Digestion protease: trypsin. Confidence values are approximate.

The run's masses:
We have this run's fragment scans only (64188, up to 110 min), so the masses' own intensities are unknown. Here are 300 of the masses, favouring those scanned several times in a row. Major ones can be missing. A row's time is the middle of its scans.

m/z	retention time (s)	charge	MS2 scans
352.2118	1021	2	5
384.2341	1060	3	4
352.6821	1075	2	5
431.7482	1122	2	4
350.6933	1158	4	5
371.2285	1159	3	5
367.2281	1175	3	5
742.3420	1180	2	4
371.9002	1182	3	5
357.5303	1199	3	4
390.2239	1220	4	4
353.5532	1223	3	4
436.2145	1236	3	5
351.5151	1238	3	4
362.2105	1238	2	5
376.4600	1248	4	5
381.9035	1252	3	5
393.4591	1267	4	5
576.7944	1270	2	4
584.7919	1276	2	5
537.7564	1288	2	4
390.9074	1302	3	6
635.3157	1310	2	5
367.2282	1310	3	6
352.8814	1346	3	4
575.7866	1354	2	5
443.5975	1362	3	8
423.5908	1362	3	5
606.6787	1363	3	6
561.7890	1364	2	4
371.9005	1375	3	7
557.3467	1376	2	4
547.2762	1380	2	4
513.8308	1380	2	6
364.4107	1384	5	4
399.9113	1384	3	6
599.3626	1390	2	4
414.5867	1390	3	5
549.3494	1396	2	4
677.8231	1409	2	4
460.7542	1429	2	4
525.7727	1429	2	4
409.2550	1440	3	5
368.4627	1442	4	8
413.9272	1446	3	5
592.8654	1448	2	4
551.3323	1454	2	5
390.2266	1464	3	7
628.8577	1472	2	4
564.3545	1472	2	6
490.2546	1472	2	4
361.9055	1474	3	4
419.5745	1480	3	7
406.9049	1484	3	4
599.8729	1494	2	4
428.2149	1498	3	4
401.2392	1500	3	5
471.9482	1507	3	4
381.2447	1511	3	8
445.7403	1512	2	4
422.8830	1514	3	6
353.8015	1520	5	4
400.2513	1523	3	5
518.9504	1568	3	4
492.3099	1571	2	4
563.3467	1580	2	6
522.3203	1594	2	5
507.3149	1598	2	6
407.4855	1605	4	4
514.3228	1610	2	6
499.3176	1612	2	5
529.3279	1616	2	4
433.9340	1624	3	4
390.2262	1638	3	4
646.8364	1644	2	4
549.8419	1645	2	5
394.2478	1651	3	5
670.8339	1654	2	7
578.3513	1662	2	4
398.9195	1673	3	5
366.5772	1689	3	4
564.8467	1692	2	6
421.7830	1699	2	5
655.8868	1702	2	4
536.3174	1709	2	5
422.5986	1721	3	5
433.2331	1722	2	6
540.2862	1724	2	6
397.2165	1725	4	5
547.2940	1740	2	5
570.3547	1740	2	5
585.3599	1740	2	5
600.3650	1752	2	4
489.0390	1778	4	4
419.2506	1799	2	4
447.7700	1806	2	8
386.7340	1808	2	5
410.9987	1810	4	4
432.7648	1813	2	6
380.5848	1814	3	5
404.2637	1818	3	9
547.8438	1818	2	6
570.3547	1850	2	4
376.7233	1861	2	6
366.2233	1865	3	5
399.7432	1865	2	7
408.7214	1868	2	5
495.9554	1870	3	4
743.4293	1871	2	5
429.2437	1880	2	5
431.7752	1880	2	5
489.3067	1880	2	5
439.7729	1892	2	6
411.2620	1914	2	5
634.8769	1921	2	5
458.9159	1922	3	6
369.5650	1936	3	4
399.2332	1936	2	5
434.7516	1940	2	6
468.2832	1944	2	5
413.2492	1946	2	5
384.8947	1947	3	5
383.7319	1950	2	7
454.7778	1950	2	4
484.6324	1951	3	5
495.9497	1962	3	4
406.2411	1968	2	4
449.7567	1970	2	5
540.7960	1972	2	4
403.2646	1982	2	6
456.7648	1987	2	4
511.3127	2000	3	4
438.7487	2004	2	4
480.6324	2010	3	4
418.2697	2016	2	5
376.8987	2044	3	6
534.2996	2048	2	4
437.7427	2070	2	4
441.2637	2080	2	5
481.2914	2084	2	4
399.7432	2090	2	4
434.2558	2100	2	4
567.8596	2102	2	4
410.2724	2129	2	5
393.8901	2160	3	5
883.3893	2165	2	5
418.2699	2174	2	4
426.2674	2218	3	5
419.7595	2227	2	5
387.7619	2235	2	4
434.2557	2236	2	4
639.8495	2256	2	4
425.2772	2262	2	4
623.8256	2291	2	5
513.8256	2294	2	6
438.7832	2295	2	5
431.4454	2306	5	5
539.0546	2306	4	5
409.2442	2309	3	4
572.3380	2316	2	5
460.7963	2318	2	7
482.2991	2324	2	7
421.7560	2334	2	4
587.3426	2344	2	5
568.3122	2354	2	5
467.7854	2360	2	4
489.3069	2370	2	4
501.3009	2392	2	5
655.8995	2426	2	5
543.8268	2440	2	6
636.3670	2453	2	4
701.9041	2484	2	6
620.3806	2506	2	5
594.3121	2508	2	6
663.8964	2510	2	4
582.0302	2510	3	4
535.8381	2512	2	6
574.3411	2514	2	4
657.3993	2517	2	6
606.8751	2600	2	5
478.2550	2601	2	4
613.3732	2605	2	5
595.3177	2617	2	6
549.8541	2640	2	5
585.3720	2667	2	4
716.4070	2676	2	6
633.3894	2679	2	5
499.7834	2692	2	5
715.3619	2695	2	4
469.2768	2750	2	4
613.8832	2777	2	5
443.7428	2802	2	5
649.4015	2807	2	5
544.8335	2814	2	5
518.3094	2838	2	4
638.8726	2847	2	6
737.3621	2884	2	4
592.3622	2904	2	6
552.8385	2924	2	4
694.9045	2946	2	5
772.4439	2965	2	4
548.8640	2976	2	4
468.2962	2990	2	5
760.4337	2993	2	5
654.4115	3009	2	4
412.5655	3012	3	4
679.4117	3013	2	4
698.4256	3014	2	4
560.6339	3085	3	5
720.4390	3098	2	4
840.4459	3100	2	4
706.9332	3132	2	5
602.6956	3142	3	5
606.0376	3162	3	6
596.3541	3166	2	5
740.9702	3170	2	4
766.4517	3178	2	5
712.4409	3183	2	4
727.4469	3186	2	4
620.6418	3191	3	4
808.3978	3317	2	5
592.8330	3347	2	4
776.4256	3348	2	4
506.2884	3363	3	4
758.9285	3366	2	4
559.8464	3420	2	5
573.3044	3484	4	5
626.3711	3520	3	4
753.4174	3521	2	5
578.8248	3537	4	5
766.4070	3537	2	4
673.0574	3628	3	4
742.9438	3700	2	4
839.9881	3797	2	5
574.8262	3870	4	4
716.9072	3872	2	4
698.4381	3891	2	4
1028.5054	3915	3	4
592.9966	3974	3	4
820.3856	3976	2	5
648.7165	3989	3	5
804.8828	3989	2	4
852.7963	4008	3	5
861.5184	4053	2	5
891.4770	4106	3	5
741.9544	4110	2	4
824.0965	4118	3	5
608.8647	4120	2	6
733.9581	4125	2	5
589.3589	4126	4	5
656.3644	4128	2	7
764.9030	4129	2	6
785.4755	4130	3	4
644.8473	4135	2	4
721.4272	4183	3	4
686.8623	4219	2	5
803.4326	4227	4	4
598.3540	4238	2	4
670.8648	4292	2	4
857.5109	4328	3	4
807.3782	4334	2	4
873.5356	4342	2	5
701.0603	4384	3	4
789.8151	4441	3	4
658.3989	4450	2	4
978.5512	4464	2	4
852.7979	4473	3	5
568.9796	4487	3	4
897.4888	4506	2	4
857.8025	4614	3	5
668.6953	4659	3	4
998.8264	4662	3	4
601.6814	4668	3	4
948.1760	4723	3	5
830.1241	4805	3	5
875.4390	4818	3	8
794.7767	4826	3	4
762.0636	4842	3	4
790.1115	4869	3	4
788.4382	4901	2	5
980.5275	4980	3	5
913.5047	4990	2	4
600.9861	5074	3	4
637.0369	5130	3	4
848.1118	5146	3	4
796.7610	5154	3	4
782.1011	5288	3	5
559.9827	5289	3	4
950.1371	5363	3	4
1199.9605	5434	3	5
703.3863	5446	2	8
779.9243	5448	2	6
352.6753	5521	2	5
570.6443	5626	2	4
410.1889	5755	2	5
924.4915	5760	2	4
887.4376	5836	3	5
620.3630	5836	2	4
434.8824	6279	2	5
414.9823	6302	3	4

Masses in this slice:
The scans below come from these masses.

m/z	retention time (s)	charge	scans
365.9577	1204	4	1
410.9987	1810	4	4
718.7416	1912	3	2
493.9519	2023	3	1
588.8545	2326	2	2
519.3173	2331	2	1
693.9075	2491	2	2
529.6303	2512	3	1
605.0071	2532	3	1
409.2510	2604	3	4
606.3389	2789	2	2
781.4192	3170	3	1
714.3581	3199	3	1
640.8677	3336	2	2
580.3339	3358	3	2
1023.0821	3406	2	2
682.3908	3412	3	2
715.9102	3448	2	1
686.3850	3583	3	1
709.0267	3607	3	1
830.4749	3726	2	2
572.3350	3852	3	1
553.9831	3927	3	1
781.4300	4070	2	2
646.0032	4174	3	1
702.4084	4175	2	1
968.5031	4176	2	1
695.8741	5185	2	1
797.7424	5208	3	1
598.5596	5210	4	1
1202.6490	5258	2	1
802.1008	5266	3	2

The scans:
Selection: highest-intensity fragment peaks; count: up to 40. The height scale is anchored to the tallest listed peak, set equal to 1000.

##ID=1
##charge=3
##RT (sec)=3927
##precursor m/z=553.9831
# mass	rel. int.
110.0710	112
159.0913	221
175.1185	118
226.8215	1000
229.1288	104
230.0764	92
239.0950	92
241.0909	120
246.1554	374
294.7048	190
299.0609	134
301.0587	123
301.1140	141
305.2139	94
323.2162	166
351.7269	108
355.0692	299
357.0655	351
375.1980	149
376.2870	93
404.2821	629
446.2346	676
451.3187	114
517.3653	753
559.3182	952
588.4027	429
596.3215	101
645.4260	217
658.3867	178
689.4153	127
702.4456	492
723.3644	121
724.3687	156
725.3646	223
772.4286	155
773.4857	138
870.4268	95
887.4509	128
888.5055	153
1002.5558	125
Peptide matches:
1. (tmtpro)-VIAGGAN(deam)NVLAEAR	confident
Fragment matches: y1 at 175.1185, y2-NH3 at 229.1288, int(N(deam)N) at 230.0764, y2 at 246.1554, int(AN(deam)N) at 301.1140, tag ion at 305.2139, y3 at 375.1980, a1 at 376.2870, b1 at 404.2821, y4 at 446.2346, b2 at 517.3653, y5 at 559.3182, b3 at 588.4027, b4 at 645.4260, y6 at 658.3867, b5 at 702.4456, y7 at 772.4286, b6 at 773.4857, y8-NH3 at 870.4268, y8 at 887.4509, b7 at 888.5055, b8 at 1002.5558

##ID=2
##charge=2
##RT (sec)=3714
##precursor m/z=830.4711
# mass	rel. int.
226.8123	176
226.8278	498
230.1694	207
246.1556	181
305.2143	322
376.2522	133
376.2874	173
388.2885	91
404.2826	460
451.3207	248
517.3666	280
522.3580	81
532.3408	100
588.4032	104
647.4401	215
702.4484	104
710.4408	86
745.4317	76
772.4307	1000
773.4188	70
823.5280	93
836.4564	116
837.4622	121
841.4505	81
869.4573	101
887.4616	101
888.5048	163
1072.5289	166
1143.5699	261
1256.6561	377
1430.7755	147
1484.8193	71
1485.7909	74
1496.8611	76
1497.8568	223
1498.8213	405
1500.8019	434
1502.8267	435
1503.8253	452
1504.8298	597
Same neutral mass as scan 1, in a different charge state, but 4 min earlier. Shared peaks include that scan's b1, b2, b3, b5, b7, y2, y7 and y8.
Peptide matches:
1. (tmtpro)-VIAGGAN(deam)NVLAEAR	confident
Fragment matches: y2 at 246.1556, tag ion at 305.2143, a1 at 376.2874, b1 at 404.2826, b2 at 517.3666, b3 at 588.4032, b5 at 702.4484, y7 at 772.4307, y8 at 887.4616, b7 at 888.5048, y11 at 1072.5289, y12 at 1143.5699, y13 at 1256.6561

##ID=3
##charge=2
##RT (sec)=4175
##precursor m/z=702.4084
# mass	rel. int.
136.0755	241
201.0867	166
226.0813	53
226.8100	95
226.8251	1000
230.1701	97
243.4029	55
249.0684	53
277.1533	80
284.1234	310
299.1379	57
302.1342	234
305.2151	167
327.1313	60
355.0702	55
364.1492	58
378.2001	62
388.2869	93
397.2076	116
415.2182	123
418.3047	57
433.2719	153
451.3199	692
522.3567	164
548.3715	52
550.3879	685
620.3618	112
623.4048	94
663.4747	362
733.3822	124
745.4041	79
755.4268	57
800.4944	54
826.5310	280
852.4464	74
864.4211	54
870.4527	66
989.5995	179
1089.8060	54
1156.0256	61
Peptide matches:
1. AETLYYIVK(tmtpro)	confident
Fragment matches: imm(Y) at 136.0755, b2 at 201.0867, int(LY) at 277.1533, b3-H2O at 284.1234, int(YY-CO) at 299.1379, b3 at 302.1342, tag ion at 305.2151, int(YY) at 327.1313, int(TLY) at 378.2001, b4-H2O at 397.2076, b4 at 415.2182, y1 at 451.3199, y2 at 550.3879, y3 at 663.4747, y4 at 826.5310, y5 at 989.5995

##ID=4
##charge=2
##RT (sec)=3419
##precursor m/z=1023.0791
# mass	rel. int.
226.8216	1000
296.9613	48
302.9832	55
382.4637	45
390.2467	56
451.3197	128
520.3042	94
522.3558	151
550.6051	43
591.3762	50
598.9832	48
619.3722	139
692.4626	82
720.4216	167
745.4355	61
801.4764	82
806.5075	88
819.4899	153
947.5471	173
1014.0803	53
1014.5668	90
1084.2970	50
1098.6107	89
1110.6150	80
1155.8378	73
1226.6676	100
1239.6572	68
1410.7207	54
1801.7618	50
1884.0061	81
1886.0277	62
Peptide matches:
1. (tmtpro)-SQVTVQYENGIAK(tmtpro)	confident
Fragment matches: y1 at 451.3197, b2 at 520.3042, y2 at 522.3558, a3 at 591.3762, b3 at 619.3722, y4 at 692.4626, b4 at 720.4216, b5-H2O at 801.4764, y5 at 806.5075, b5 at 819.4899, b6 at 947.5471, p-H2O^2 at 1014.0803, p-NH3^2 at 1014.5668, y7 at 1098.6107, b7 at 1110.6150, y8 at 1226.6676, b8 at 1239.6572, b10 at 1410.7207

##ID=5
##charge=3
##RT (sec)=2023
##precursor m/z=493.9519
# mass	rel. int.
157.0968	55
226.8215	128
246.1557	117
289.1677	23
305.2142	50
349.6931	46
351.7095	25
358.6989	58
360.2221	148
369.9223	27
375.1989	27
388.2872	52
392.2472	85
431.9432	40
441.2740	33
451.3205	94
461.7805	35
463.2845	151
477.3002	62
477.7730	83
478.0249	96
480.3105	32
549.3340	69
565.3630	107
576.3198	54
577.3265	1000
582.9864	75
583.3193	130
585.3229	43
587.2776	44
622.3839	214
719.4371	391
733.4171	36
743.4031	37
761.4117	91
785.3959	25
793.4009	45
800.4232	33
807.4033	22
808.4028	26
Peptide matches:
1. (tmtpro)-SANPSPGNK(tmtpro)	confident
Fragment matches: tag ion at 305.2142, y4-NH3^2 at 351.7095, y4^2 at 360.2221, b1 at 392.2472, y1 at 451.3205, b2 at 463.2845, a3 at 549.3340, y2 at 565.3630, b3 at 577.3265, y3 at 622.3839, y4 at 719.4371, a5 at 733.4171, b5-H2O at 743.4031, b5 at 761.4117

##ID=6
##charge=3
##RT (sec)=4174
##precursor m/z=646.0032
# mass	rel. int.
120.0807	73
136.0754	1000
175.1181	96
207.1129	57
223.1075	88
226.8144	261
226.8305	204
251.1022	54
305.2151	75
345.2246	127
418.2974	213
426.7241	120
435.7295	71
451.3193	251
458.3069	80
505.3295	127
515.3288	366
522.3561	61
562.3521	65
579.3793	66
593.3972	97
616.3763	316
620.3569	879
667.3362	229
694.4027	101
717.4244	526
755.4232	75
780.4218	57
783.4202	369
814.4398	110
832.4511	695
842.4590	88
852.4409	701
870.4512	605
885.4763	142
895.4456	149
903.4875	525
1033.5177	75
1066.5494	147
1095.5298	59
Peptide matches:
1. (tmtpro)-ISDYSYADTTGLGIR	confident
Fragment matches: imm(Y) at 136.0754, y1 at 175.1181, int(YS-CO) at 223.1075, int(YS) at 251.1022, tag ion at 305.2151, y3 at 345.2246, b1 at 418.2974, y4 at 458.3069, b2 at 505.3295, y5 at 515.3288, y6 at 616.3763, b3 at 620.3569, y7 at 717.4244, a4 at 755.4232, b4 at 783.4202, y8-H2O at 814.4398, y8 at 832.4511, a5 at 842.4590, b5-H2O at 852.4409, b5 at 870.4512, y9-H2O at 885.4763, y9 at 903.4875, b6 at 1033.5177, y10 at 1066.5494

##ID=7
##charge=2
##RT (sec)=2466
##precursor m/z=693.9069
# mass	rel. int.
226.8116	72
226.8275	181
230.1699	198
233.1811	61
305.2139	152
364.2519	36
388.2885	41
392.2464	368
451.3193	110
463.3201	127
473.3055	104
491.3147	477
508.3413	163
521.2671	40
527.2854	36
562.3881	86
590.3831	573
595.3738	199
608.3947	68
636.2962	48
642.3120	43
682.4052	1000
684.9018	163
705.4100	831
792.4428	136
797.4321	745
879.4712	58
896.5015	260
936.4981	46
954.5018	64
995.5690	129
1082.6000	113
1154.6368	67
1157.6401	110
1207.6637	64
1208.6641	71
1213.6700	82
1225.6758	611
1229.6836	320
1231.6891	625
Peptide matches:
1. (tmtpro)-SVVN(deam)SSGK(tmtpro)	confident
Fragment matches: tag ion at 305.2139, a1 at 364.2519, b1 at 392.2464, y1 at 451.3193, a2 at 463.3201, b2-H2O at 473.3055, b2 at 491.3147, y2 at 508.3413, a3 at 562.3881, b3 at 590.3831, y3 at 595.3738, y4 at 682.4052, p-H2O^2 at 684.9018, b4 at 705.4100, b5 at 792.4428, y5 at 797.4321, b6 at 879.4712, y6 at 896.5015, b7 at 936.4981, y7 at 995.5690

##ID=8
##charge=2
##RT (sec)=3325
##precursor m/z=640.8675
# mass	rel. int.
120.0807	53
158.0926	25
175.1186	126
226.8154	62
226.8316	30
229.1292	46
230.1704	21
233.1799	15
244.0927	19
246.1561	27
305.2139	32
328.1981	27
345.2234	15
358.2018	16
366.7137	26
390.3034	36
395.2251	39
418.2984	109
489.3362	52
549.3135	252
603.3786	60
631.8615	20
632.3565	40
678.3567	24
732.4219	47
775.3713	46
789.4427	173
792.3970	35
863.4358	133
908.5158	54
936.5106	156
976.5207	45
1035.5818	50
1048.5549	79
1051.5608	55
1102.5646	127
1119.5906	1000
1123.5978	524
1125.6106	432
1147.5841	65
Peptide matches:
1. (tmtpro)-LANEGFVAR	confident
Fragment matches: imm(F) at 120.0807, y1-NH3 at 158.0926, y1 at 175.1186, y2-NH3 at 229.1292, y2 at 246.1561, tag ion at 305.2139, y3-NH3 at 328.1981, y3 at 345.2234, a1 at 390.3034, b1 at 418.2984, b2 at 489.3362, y5 at 549.3135, b3 at 603.3786, p-H2O^2 at 631.8615, p-NH3^2 at 632.3565, y6 at 678.3567, b4 at 732.4219, y7-NH3 at 775.3713, b5 at 789.4427, y7 at 792.3970, y8 at 863.4358, a6 at 908.5158, b6 at 936.5106, b7 at 1035.5818

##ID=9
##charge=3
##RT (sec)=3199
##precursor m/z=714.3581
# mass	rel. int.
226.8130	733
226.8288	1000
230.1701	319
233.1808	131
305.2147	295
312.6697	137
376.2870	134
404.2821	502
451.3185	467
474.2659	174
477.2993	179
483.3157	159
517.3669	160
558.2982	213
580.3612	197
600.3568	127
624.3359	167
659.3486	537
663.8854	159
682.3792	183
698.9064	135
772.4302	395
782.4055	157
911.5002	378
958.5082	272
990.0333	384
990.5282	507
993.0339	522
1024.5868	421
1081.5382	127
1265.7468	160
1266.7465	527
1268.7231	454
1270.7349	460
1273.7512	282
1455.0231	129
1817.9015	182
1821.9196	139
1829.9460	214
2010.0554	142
Peptide matches:
1. (tmtpro)-TAM(ox)ASGESQWITSPQAR	probable
Fragment matches: tag ion at 305.2147, b2 at 477.2993, y5 at 558.2982, b3 at 624.3359, y6 at 659.3486, y7 at 772.4302, b5 at 782.4055, y8 at 958.5082

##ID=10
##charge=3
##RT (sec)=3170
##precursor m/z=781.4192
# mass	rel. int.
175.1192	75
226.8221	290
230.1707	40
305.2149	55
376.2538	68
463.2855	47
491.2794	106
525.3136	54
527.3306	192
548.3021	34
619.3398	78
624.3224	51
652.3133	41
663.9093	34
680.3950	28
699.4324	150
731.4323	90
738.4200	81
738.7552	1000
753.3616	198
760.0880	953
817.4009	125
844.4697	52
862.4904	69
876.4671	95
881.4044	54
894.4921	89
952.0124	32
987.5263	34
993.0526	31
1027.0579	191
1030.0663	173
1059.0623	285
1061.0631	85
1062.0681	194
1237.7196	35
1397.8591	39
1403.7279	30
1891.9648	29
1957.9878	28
Peptide matches:
1. (tmtpro)-ADGAM(ox)DAGNM(ox)LK(tmtpro)PALAR	probable
Fragment matches: y1 at 175.1192, tag ion at 305.2149, b1 at 376.2538, a2 at 463.2855, b2 at 491.2794, y5 at 527.3306, b3 at 548.3021, b4 at 619.3398, y11-CH4SO^2 at 699.4324, y11^2 at 731.4323, p-CH4SO^3 at 760.0880, b6-CH4SO at 817.4009, b6 at 881.4044, y11-CH4SO at 1397.8591

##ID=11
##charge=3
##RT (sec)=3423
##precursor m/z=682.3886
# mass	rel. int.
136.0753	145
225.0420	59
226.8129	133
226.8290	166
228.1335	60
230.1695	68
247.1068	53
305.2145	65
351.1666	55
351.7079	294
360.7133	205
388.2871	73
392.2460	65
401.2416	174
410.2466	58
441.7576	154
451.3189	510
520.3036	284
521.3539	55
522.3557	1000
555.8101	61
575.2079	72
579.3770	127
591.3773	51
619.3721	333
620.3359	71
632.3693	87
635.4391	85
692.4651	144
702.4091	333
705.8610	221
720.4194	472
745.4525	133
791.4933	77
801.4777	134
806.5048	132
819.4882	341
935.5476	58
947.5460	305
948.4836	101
The same neutral mass as scan 4, in a different charge state and at about the same time. The peaks in common include scan 4's b3, b4, b5, b6, y1, y2, y4 and y5.
Peptide matches:
1. (tmtpro)-SQVTVQYENGIAK(tmtpro)	confident
Fragment matches: imm(Y) at 136.0753, int(QV) at 228.1335, tag ion at 305.2145, b1 at 392.2460, y1 at 451.3189, b2 at 520.3036, y2 at 522.3557, a3 at 591.3773, b3 at 619.3721, y3 at 635.4391, y4 at 692.4651, b4-H2O at 702.4091, b4 at 720.4194, a5 at 791.4933, b5-H2O at 801.4777, y5 at 806.5048, b5 at 819.4882, y6 at 935.5476, b6 at 947.5460

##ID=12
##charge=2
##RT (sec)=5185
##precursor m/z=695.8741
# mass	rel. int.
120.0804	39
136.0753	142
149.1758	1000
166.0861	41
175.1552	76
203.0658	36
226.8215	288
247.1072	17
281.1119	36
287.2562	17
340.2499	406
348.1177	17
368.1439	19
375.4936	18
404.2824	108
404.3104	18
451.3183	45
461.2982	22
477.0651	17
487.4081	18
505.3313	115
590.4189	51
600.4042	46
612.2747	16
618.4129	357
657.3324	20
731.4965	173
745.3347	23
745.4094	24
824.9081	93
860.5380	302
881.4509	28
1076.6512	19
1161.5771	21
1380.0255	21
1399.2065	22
Peptide matches:
1. (tmtpro)-VTIIEYSDF	confident
Fragment matches: imm(F) at 120.0804, imm(Y) at 136.0753, y1 at 166.0861, y2 at 281.1119, y3 at 368.1439, b1 at 404.2824, b2 at 505.3313, a3 at 590.4189, b3-H2O at 600.4042, b3 at 618.4129, b4 at 731.4965, b5 at 860.5380

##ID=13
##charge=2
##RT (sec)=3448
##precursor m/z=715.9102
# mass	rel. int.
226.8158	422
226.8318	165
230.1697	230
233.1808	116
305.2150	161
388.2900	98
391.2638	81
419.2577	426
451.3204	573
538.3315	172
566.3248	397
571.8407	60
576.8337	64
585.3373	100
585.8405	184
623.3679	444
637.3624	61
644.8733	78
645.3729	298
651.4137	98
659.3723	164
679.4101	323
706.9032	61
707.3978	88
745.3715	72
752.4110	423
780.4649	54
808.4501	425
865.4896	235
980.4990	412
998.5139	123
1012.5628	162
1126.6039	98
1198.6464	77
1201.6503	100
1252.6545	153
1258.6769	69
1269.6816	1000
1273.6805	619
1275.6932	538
Peptide matches:
1. (tmtpro)-NFIEGDK(tmtpro)	confident
Fragment matches: tag ion at 305.2150, a1 at 391.2638, b1 at 419.2577, y1 at 451.3204, a2 at 538.3315, b2 at 566.3248, y3 at 623.3679, a3 at 651.4137, b3 at 679.4101, p-H2O^2 at 706.9032, p-NH3^2 at 707.3978, y4 at 752.4110, b4 at 808.4501, b6 at 980.4990, y6 at 1012.5628

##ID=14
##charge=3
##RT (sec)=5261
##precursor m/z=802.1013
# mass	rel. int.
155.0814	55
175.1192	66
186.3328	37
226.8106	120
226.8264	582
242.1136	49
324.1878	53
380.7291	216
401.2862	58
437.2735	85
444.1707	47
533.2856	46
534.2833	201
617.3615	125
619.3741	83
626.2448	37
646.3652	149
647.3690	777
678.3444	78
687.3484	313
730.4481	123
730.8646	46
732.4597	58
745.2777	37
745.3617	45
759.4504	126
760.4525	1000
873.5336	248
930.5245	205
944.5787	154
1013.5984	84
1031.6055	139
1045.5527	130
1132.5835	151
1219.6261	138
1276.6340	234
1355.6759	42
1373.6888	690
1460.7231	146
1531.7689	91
Peptide matches:
1. (tmtpro)-DNLLLASPGSSDEALSEILR	confident
Fragment matches: int(PG) at 155.0814, y1 at 175.1192, int(SPG) at 242.1136, y3 at 401.2862, int(PGSSD) at 444.1707, b2 at 534.2833, y5 at 617.3615, a3 at 619.3741, b3 at 647.3690, y13-H2O^2 at 678.3444, y13^2 at 687.3484, y6 at 730.4481, y14^2 at 730.8646, a4 at 732.4597, b4 at 760.4525, b5 at 873.5336, y8 at 930.5245, b6 at 944.5787, b7-H2O at 1013.5984, b7 at 1031.6055, y9 at 1045.5527, y10 at 1132.5835, y11 at 1219.6261, y12 at 1276.6340, y13-H2O at 1355.6759, y13 at 1373.6888, y14 at 1460.7231, y15 at 1531.7689

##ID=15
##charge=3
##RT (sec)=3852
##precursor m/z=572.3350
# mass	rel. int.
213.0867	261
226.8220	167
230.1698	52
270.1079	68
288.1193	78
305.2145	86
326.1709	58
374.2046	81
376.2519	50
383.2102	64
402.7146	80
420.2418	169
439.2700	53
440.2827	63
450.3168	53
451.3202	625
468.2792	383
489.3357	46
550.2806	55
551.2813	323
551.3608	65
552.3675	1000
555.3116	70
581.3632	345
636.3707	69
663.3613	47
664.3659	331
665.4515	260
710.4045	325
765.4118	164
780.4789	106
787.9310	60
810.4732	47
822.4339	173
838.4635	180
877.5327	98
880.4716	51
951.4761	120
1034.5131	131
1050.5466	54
Peptide matches:
1. (tmtpro)-YLEQPDLTK(tmtpro)	confident
Fragment matches: int(PD) at 213.0867, tag ion at 305.2145, int(PDL) at 326.1709, y5^2 at 439.2700, a1 at 440.2827, y1 at 451.3202, b1 at 468.2792, y2 at 552.3675, b2 at 581.3632, y3 at 665.4515, b3 at 710.4045, y4 at 780.4789, a4 at 810.4732, b4 at 838.4635, y5 at 877.5327, b6 at 1050.5466
Apparently also in the isolation window: (tmtpro)-DMITGETLTK(tmtpro), charge 3, m/z 572.99; its peaks: b2 at 551.2813, b3 at 664.3659, b4 at 765.4118, b5 at 822.4339, b6 at 951.4761

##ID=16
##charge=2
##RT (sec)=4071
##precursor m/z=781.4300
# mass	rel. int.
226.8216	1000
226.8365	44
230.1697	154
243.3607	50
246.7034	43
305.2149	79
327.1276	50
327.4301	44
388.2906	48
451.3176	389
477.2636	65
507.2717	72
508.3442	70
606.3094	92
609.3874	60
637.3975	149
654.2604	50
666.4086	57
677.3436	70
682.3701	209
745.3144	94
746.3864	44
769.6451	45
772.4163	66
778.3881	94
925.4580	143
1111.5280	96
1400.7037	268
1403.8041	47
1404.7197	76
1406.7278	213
Peptide matches:
1. (tmtpro)-GDEATFWK(tmtpro)	confident
Fragment matches: tag ion at 305.2149, y1 at 451.3176, b2 at 477.2636, b3 at 606.3094, y2 at 637.3975, b4 at 677.3436, p-H2O^2 at 772.4163, b5 at 778.3881, b6 at 925.4580, b7 at 1111.5280

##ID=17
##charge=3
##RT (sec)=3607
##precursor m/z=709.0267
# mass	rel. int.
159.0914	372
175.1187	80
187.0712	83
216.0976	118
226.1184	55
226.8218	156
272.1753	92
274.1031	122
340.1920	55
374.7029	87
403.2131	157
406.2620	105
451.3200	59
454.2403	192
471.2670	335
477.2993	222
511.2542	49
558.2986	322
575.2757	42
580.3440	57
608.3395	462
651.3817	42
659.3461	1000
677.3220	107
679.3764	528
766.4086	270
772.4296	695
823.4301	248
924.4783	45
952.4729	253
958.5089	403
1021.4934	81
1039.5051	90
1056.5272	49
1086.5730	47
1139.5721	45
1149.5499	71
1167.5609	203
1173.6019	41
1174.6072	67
Compared with scan 9, the neutral mass is about 15.99 Da lighter. Shared peaks include scan 9's b2, y5, y6, y7 and y8. Moved by the same mass: scan 9's b3 to 608.3395, b5 to 766.4086.
Peptide matches:
1. (tmtpro)-TAMASGESQWITSPQAR	confident
Fragment matches: imm(W) at 159.0914, y1 at 175.1187, int(GE) at 187.0712, int(SQ) at 216.0976, int(PQ) at 226.1184, int(SGE) at 274.1031, b1 at 406.2620, y4-NH3 at 454.2403, y4 at 471.2670, b2 at 477.2993, y5 at 558.2986, a3 at 580.3440, b3 at 608.3395, a4 at 651.3817, y6 at 659.3461, b4 at 679.3764, b5 at 766.4086, y7 at 772.4296, b6 at 823.4301, a7 at 924.4783, b7 at 952.4729, y8 at 958.5089, b8-H2O at 1021.4934, b8 at 1039.5051, y9 at 1086.5730, a9 at 1139.5721, b9-H2O at 1149.5499, b9 at 1167.5609, y10 at 1173.6019

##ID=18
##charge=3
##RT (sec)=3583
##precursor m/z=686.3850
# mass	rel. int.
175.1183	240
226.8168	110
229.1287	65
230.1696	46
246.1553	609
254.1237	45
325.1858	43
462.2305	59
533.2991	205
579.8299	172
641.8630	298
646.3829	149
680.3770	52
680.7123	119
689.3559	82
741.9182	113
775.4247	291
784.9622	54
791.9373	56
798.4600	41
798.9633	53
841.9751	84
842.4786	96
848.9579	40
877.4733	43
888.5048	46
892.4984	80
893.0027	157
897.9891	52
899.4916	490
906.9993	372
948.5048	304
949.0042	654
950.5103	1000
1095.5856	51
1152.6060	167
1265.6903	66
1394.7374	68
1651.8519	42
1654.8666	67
Peptide matches:
1. (tmtpro)-GNGIELGGRPINISEAR	confident
Fragment matches: y1 at 175.1183, y2-NH3 at 229.1287, y2 at 246.1553, int(PIN) at 325.1858, y4 at 462.2305, b3 at 533.2991, b9^2 at 579.8299, y12^2 at 641.8630, b4 at 646.3829, p-H2O^3 at 680.3770, p-NH3^3 at 680.7123, y6 at 689.3559, b12^2 at 741.9182, b5 at 775.4247, b13^2 at 798.4600, b13^2 isotope at 798.9633, b14^2 at 841.9751, b14^2 isotope at 842.4786, b6 at 888.5048, b15-NH3^2 at 897.9891, y8 at 899.4916, y10-NH3 at 1095.5856, y11-NH3 at 1152.6060, y12-NH3 at 1265.6903, y13-NH3 at 1394.7374

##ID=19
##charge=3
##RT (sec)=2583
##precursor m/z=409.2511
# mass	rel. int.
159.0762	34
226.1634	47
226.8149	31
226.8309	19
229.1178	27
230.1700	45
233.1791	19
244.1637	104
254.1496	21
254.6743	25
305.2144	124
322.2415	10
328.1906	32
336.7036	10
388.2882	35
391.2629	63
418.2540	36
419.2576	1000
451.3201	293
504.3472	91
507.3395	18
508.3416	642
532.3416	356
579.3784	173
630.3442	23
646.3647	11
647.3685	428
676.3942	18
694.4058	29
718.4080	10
Peptide matches:
1. (tmtpro)-VEGGAGK(tmtpro)	likely
Fragment matches: y1^2 at 226.1634, y2^2 at 254.6743, tag ion at 305.2144, y1 at 451.3201, y2 at 508.3416, y3 at 579.3784, b4 at 647.3685, y5-NH3 at 676.3942, b5 at 718.4080

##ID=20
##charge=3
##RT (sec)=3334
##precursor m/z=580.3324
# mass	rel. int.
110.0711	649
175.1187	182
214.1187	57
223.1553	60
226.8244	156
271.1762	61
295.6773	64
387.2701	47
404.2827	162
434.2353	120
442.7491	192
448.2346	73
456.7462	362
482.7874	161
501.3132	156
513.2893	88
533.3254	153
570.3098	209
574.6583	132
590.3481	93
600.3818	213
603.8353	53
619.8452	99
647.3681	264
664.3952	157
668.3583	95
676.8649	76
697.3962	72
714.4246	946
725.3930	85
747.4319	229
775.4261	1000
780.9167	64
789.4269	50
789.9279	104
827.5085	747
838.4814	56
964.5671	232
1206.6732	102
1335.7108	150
Peptide matches:
1. (tmtpro)-VEGGQHLNVNVLR	confident
Fragment matches: imm(H) at 110.0711, y1 at 175.1187, int(NV) at 214.1187, y2-NH3 at 271.1762, y3 at 387.2701, b1 at 404.2827, b6-NH3^2 at 448.2346, b6^2 at 456.7462, y8^2 at 482.7874, y4 at 501.3132, b7^2 at 513.2893, b2 at 533.3254, b8^2 at 570.3098, p-NH3^3 at 574.6583, b3 at 590.3481, y5 at 600.3818, y11^2 at 603.8353, b9^2 at 619.8452, b4 at 647.3681, y12^2 at 668.3583, b10^2 at 676.8649, y6-NH3 at 697.3962, y6 at 714.4246, a5 at 747.4319, b5 at 775.4261, y7 at 827.5085, y8 at 964.5671, y11 at 1206.6732, y12 at 1335.7108

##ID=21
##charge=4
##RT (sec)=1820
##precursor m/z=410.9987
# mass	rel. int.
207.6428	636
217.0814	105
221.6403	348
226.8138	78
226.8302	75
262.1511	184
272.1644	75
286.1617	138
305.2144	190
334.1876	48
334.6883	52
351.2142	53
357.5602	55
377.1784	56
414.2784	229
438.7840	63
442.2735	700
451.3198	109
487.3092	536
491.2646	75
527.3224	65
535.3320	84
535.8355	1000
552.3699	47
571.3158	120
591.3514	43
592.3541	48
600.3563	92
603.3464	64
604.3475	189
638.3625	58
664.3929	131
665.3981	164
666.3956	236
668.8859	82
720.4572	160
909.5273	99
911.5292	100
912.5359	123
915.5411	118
Peptide matches:
1. (tmtpro)-HEPPRPATK(tmtpro)	confident
Fragment matches: b1^2 at 221.6403, b2^2 at 286.1617, tag ion at 305.2144, b3^2 at 334.6883, int(PPR) at 351.2142, y7^3 at 357.5602, a1 at 414.2784, y5^2 at 438.7840, b1 at 442.2735, y1 at 451.3198, y6^2 at 487.3092, y7-NH3^2 at 527.3224, y7^2 at 535.8355, y2 at 552.3699, b2 at 571.3158, y8-H2O^2 at 591.3514, y8^2 at 600.3563, y4 at 720.4572

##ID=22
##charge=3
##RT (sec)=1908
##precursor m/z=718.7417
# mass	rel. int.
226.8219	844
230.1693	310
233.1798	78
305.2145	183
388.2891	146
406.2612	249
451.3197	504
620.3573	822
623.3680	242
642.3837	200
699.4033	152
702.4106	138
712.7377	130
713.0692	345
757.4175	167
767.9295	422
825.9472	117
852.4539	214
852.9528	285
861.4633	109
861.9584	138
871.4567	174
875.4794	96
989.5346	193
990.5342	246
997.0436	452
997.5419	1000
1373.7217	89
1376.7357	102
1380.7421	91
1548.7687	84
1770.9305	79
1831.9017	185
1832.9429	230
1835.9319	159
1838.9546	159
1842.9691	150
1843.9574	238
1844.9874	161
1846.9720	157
Peptide matches:
1. (tmtpro)-TVDHNGGNK(tmtpro)GDK(tmtpro)	confident
Fragment matches: tag ion at 305.2145, b1 at 406.2612, y1 at 451.3197, b3 at 620.3573, y3 at 623.3680, y7^2 at 642.3837, y8^2 at 699.4033, p-H2O^3 at 712.7377, p-NH3^3 at 713.0692, b4 at 757.4175, y9^2 at 767.9295, b11^2 at 852.4539, b11^2 isotope at 852.9528, b5 at 871.4567

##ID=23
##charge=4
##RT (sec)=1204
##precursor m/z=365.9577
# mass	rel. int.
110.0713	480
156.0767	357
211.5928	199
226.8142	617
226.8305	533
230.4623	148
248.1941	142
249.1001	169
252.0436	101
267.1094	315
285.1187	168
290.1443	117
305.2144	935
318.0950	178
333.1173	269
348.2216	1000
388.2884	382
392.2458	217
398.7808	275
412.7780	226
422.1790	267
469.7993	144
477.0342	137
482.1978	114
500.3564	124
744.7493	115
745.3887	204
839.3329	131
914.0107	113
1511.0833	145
Peptide matches:
1. (tmtpro)-SK(tmtpro)GGTHEH	confident
Fragment matches: imm(H) at 110.0713, y1 at 156.0767, y3^2 at 211.5928, y2-H2O at 267.1094, y2 at 285.1187, tag ion at 305.2144, b1 at 392.2458, b2^2 at 412.7780, y3 at 422.1790, b4^2 at 469.7993

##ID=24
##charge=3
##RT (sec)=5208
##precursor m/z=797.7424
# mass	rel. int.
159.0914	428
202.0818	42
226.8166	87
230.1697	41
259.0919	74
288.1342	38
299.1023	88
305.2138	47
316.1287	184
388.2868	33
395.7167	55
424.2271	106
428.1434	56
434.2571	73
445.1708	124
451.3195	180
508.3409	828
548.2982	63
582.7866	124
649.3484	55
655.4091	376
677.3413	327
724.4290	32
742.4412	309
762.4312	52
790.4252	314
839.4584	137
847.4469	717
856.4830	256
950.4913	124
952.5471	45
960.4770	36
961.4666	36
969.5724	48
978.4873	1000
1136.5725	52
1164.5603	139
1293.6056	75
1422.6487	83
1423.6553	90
Peptide matches:
1. (tmtpro)-ENELGMWEELNSFGK(tmtpro)	confident
Fragment matches: imm(W) at 159.0914, int(NS) at 202.0818, int(EE) at 259.0919, int(WE-CO) at 288.1342, tag ion at 305.2138, int(WE) at 316.1287, b1 at 434.2571, int(WEE) at 445.1708, y1 at 451.3195, y2 at 508.3409, b2 at 548.2982, a3 at 649.3484, y3 at 655.4091, b3 at 677.3413, y4-H2O at 724.4290, y4 at 742.4412, a4 at 762.4312, b4 at 790.4252, y5-NH3 at 839.4584, b5 at 847.4469, y5 at 856.4830, a6 at 950.4913, y6-NH3 at 952.5471, b6-H2O at 960.4770, b6-NH3 at 961.4666, y6 at 969.5724, b6 at 978.4873, a7 at 1136.5725, b7 at 1164.5603, b8 at 1293.6056, b9 at 1422.6487, b9 isotope at 1423.6553

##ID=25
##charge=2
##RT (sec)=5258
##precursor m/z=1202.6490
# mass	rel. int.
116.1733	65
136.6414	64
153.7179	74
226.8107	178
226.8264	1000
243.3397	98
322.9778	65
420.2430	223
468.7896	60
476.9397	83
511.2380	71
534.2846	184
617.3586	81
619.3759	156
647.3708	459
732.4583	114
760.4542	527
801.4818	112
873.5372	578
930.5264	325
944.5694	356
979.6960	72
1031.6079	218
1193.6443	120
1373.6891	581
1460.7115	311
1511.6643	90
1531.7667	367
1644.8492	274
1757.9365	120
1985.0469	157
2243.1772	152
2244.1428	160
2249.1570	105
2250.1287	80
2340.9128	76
Same neutral mass as scan 14, in a different charge state and at about the same time. The peaks in common include scan 14's b5, b6, b7, y5, y8, y13, y14 and y15.
Peptide matches:
1. (tmtpro)-DNLLLASPGSSDEALSEILR	confident
Fragment matches: b1 at 420.2430, b2 at 534.2846, y5 at 617.3586, a3 at 619.3759, b3 at 647.3708, a4 at 732.4583, b4 at 760.4542, y7 at 801.4818, b5 at 873.5372, y8 at 930.5264, b6 at 944.5694, b7 at 1031.6079, p-H2O^2 at 1193.6443, y13 at 1373.6891, y14 at 1460.7115, y15 at 1531.7667, y16 at 1644.8492, y17 at 1757.9365, y19 at 1985.0469

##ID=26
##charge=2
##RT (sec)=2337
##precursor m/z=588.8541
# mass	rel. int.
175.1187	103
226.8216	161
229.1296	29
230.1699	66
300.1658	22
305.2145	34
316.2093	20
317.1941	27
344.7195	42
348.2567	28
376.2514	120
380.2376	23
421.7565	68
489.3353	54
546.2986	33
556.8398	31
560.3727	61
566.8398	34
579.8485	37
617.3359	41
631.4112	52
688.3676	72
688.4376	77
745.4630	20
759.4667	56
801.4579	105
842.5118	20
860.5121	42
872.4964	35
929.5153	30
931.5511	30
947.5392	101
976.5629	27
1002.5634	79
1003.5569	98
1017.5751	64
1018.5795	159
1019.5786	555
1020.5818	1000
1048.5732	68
Peptide matches:
1. (tmtpro)-AIAAGATAAR	confident
Fragment matches: y1 at 175.1187, y2-NH3 at 229.1296, y3-NH3 at 300.1658, tag ion at 305.2145, y3 at 317.1941, a1 at 348.2567, b1 at 376.2514, b2 at 489.3353, y6 at 546.2986, b3 at 560.3727, p-H2O^2 at 579.8485, y7 at 617.3359, b4 at 631.4112, y8 at 688.3676, b5 at 688.4376, b6 at 759.4667, y9 at 801.4579, b7-H2O at 842.5118, b7 at 860.5121, b8 at 931.5511

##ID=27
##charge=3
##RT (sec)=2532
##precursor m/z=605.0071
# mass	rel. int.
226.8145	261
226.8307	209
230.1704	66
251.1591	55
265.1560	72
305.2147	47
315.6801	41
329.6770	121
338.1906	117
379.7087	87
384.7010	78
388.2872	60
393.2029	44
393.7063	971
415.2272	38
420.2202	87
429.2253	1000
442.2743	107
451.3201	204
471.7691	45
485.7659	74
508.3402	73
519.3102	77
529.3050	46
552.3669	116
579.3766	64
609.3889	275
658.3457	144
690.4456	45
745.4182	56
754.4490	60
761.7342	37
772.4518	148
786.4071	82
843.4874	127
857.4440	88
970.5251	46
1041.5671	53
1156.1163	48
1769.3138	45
Peptide matches:
1. (tmtpro)-HSEQAIAYGTK(tmtpro)	probable
2. (tmtpro)-HSEQALAYGTK(tmtpro)	unlikely
These differ only by I and L, which have the same mass.
Fragment matches for the leading candidate: b2^2 at 265.1560, tag ion at 305.2147, b3^2 at 329.6770, b4-H2O^2 at 384.7010, b4^2 at 393.7063, b5-H2O^2 at 420.2202, b5^2 at 429.2253, b1 at 442.2743, y1 at 451.3201, b6^2 at 485.7659, b2 at 529.3050, y2 at 552.3669, y3 at 609.3889, b3 at 658.3457, y4 at 772.4518, b4 at 786.4071, y5 at 843.4874, b5 at 857.4440, b6 at 970.5251, b7 at 1041.5671

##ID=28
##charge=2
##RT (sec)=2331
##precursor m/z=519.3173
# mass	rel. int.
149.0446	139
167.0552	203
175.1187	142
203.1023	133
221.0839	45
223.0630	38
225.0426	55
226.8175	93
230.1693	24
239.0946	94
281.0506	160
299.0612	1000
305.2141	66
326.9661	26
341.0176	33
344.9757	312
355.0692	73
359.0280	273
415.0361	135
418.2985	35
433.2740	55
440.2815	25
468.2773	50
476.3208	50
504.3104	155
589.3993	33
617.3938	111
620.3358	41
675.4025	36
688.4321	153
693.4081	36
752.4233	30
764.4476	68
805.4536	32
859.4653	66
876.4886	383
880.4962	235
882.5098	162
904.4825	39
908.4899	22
Peptide matches:
1. (tmtpro)-ISSTAVR	possible
Fragment matches: y1 at 175.1187, tag ion at 305.2141, b1 at 418.2985, y6 at 620.3358, b4-H2O at 675.4025, b4 at 693.4081, b5 at 764.4476

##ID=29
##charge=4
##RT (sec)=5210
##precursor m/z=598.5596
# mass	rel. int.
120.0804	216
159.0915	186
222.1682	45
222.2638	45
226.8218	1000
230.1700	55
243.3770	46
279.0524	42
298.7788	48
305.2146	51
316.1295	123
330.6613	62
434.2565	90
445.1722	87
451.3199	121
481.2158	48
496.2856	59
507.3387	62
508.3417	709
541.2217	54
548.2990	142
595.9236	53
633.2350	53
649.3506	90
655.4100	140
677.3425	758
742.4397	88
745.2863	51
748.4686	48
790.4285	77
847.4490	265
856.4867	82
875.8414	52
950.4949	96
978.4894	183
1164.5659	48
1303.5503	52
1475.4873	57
Same neutral mass as scan 24, at another charge and at about the same time. Shared peaks include that scan's b5, b6, b7, y1, y2, y3, y4 and y5.
Peptide matches:
1. (tmtpro)-ENELGMWEELNSFGK(tmtpro)	confident
Fragment matches: imm(F) at 120.0804, imm(W) at 159.0915, tag ion at 305.2146, int(WE) at 316.1295, b1 at 434.2565, int(WEE) at 445.1722, y1 at 451.3199, y2 at 508.3417, b2 at 548.2990, a3 at 649.3506, y3 at 655.4100, b3 at 677.3425, y4 at 742.4397, b4 at 790.4285, b5 at 847.4490, y5 at 856.4867, a6 at 950.4949, b6 at 978.4894, b7 at 1164.5659

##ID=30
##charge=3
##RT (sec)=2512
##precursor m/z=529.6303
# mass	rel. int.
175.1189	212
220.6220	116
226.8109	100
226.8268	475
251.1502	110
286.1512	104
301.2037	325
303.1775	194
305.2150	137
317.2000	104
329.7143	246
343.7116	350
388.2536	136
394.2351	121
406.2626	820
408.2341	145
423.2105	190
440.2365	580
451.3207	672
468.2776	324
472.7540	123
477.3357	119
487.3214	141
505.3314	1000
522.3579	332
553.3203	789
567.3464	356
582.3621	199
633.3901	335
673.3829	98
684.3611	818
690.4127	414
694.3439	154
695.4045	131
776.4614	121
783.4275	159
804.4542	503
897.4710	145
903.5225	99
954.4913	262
Peptide matches:
1. (tmtpro)-TVQGNVMLHQR	confident
Fragment matches: y1 at 175.1189, y3^2 at 220.6220, int(LH) at 251.1502, y2-NH3 at 286.1512, y2 at 303.1775, tag ion at 305.2150, b1 at 406.2626, y3-NH3 at 423.2105, y3 at 440.2365, a2 at 477.3357, b2-H2O at 487.3214, b2 at 505.3314, y4 at 553.3203, b3 at 633.3901, b4-NH3 at 673.3829, y5 at 684.3611, b4 at 690.4127, a5 at 776.4614, y6 at 783.4275, b5 at 804.4542, y7 at 897.4710, b6 at 903.5225, y8 at 954.4913

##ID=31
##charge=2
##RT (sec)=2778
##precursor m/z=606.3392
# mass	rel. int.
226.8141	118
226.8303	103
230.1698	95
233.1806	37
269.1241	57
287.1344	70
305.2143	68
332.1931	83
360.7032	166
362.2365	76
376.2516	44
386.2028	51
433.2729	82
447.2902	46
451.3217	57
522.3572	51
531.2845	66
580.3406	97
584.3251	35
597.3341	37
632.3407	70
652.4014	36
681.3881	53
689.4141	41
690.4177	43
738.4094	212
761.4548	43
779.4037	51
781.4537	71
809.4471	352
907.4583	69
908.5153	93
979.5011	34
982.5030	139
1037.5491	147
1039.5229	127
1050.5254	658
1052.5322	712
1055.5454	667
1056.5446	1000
Peptide matches:
1. (tmtpro)-GAFTGAVER	confident
Fragment matches: y2-NH3 at 287.1344, tag ion at 305.2143, b1 at 362.2365, y3-NH3 at 386.2028, b2 at 433.2729, y5 at 531.2845, b3 at 580.3406, p-H2O^2 at 597.3341, y6 at 632.3407, b4 at 681.3881, b5 at 738.4094, y7 at 779.4037, a6 at 781.4537, b6 at 809.4471, b7 at 908.5153, b8 at 1037.5491

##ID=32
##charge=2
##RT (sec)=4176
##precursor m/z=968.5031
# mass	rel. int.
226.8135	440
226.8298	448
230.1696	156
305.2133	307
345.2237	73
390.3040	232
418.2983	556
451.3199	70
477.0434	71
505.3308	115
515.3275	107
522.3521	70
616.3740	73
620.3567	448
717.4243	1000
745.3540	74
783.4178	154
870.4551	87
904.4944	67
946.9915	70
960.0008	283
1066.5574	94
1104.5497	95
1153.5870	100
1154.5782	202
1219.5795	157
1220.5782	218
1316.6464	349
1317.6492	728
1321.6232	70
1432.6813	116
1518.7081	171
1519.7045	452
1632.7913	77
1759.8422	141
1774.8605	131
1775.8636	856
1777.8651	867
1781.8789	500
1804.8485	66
The same neutral mass as scan 6, in a different charge state and at about the same time. The peaks in common include that scan's b3, b4, b5, y3, y5, y6, y7 and y10.
Peptide matches:
1. (tmtpro)-ISDYSYADTTGLGIR	confident
Fragment matches: tag ion at 305.2133, y3 at 345.2237, a1 at 390.3040, b1 at 418.2983, b2 at 505.3308, y5 at 515.3275, y6 at 616.3740, b3 at 620.3567, y7 at 717.4243, b4 at 783.4178, b5 at 870.4551, p-NH3^2 at 960.0008, y10 at 1066.5574, b7 at 1104.5497, y11 at 1153.5870, b8 at 1219.5795, b8 isotope at 1220.5782, y12 at 1316.6464, y14 at 1518.7081

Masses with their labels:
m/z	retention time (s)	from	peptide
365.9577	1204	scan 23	(tmtpro)-SK(tmtpro)GGTHEH
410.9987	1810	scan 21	(tmtpro)-HEPPRPATK(tmtpro)
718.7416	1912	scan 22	(tmtpro)-TVDHNGGNK(tmtpro)GDK(tmtpro)
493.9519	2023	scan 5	(tmtpro)-SANPSPGNK(tmtpro)
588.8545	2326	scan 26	(tmtpro)-AIAAGATAAR
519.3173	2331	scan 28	(tmtpro)-ISSTAVR (uncertain)
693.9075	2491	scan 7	(tmtpro)-SVVN(deam)SSGK(tmtpro)
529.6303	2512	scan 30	(tmtpro)-TVQGNVMLHQR
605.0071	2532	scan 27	(tmtpro)-HSEQAIAYGTK(tmtpro)
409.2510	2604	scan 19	(tmtpro)-VEGGAGK(tmtpro) (uncertain)
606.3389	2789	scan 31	(tmtpro)-GAFTGAVER
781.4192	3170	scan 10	(tmtpro)-ADGAM(ox)DAGNM(ox)LK(tmtpro)PALAR
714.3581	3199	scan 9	(tmtpro)-TAM(ox)ASGESQWITSPQAR
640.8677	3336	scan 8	(tmtpro)-LANEGFVAR
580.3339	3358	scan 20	(tmtpro)-VEGGQHLNVNVLR
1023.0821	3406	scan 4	(tmtpro)-SQVTVQYENGIAK(tmtpro)
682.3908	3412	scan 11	(tmtpro)-SQVTVQYENGIAK(tmtpro)
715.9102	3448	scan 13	(tmtpro)-NFIEGDK(tmtpro)
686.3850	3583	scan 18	(tmtpro)-GNGIELGGRPINISEAR
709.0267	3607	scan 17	(tmtpro)-TAMASGESQWITSPQAR
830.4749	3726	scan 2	(tmtpro)-VIAGGAN(deam)NVLAEAR
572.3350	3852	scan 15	(tmtpro)-YLEQPDLTK(tmtpro)
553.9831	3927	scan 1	(tmtpro)-VIAGGAN(deam)NVLAEAR
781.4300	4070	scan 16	(tmtpro)-GDEATFWK(tmtpro)
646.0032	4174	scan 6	(tmtpro)-ISDYSYADTTGLGIR
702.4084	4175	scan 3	AETLYYIVK(tmtpro)
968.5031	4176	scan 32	(tmtpro)-ISDYSYADTTGLGIR
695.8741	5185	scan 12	(tmtpro)-VTIIEYSDF
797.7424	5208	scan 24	(tmtpro)-ENELGMWEELNSFGK(tmtpro)
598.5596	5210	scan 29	(tmtpro)-ENELGMWEELNSFGK(tmtpro)
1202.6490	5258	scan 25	(tmtpro)-DNLLLASPGSSDEALSEILR
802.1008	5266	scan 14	(tmtpro)-DNLLLASPGSSDEALSEILR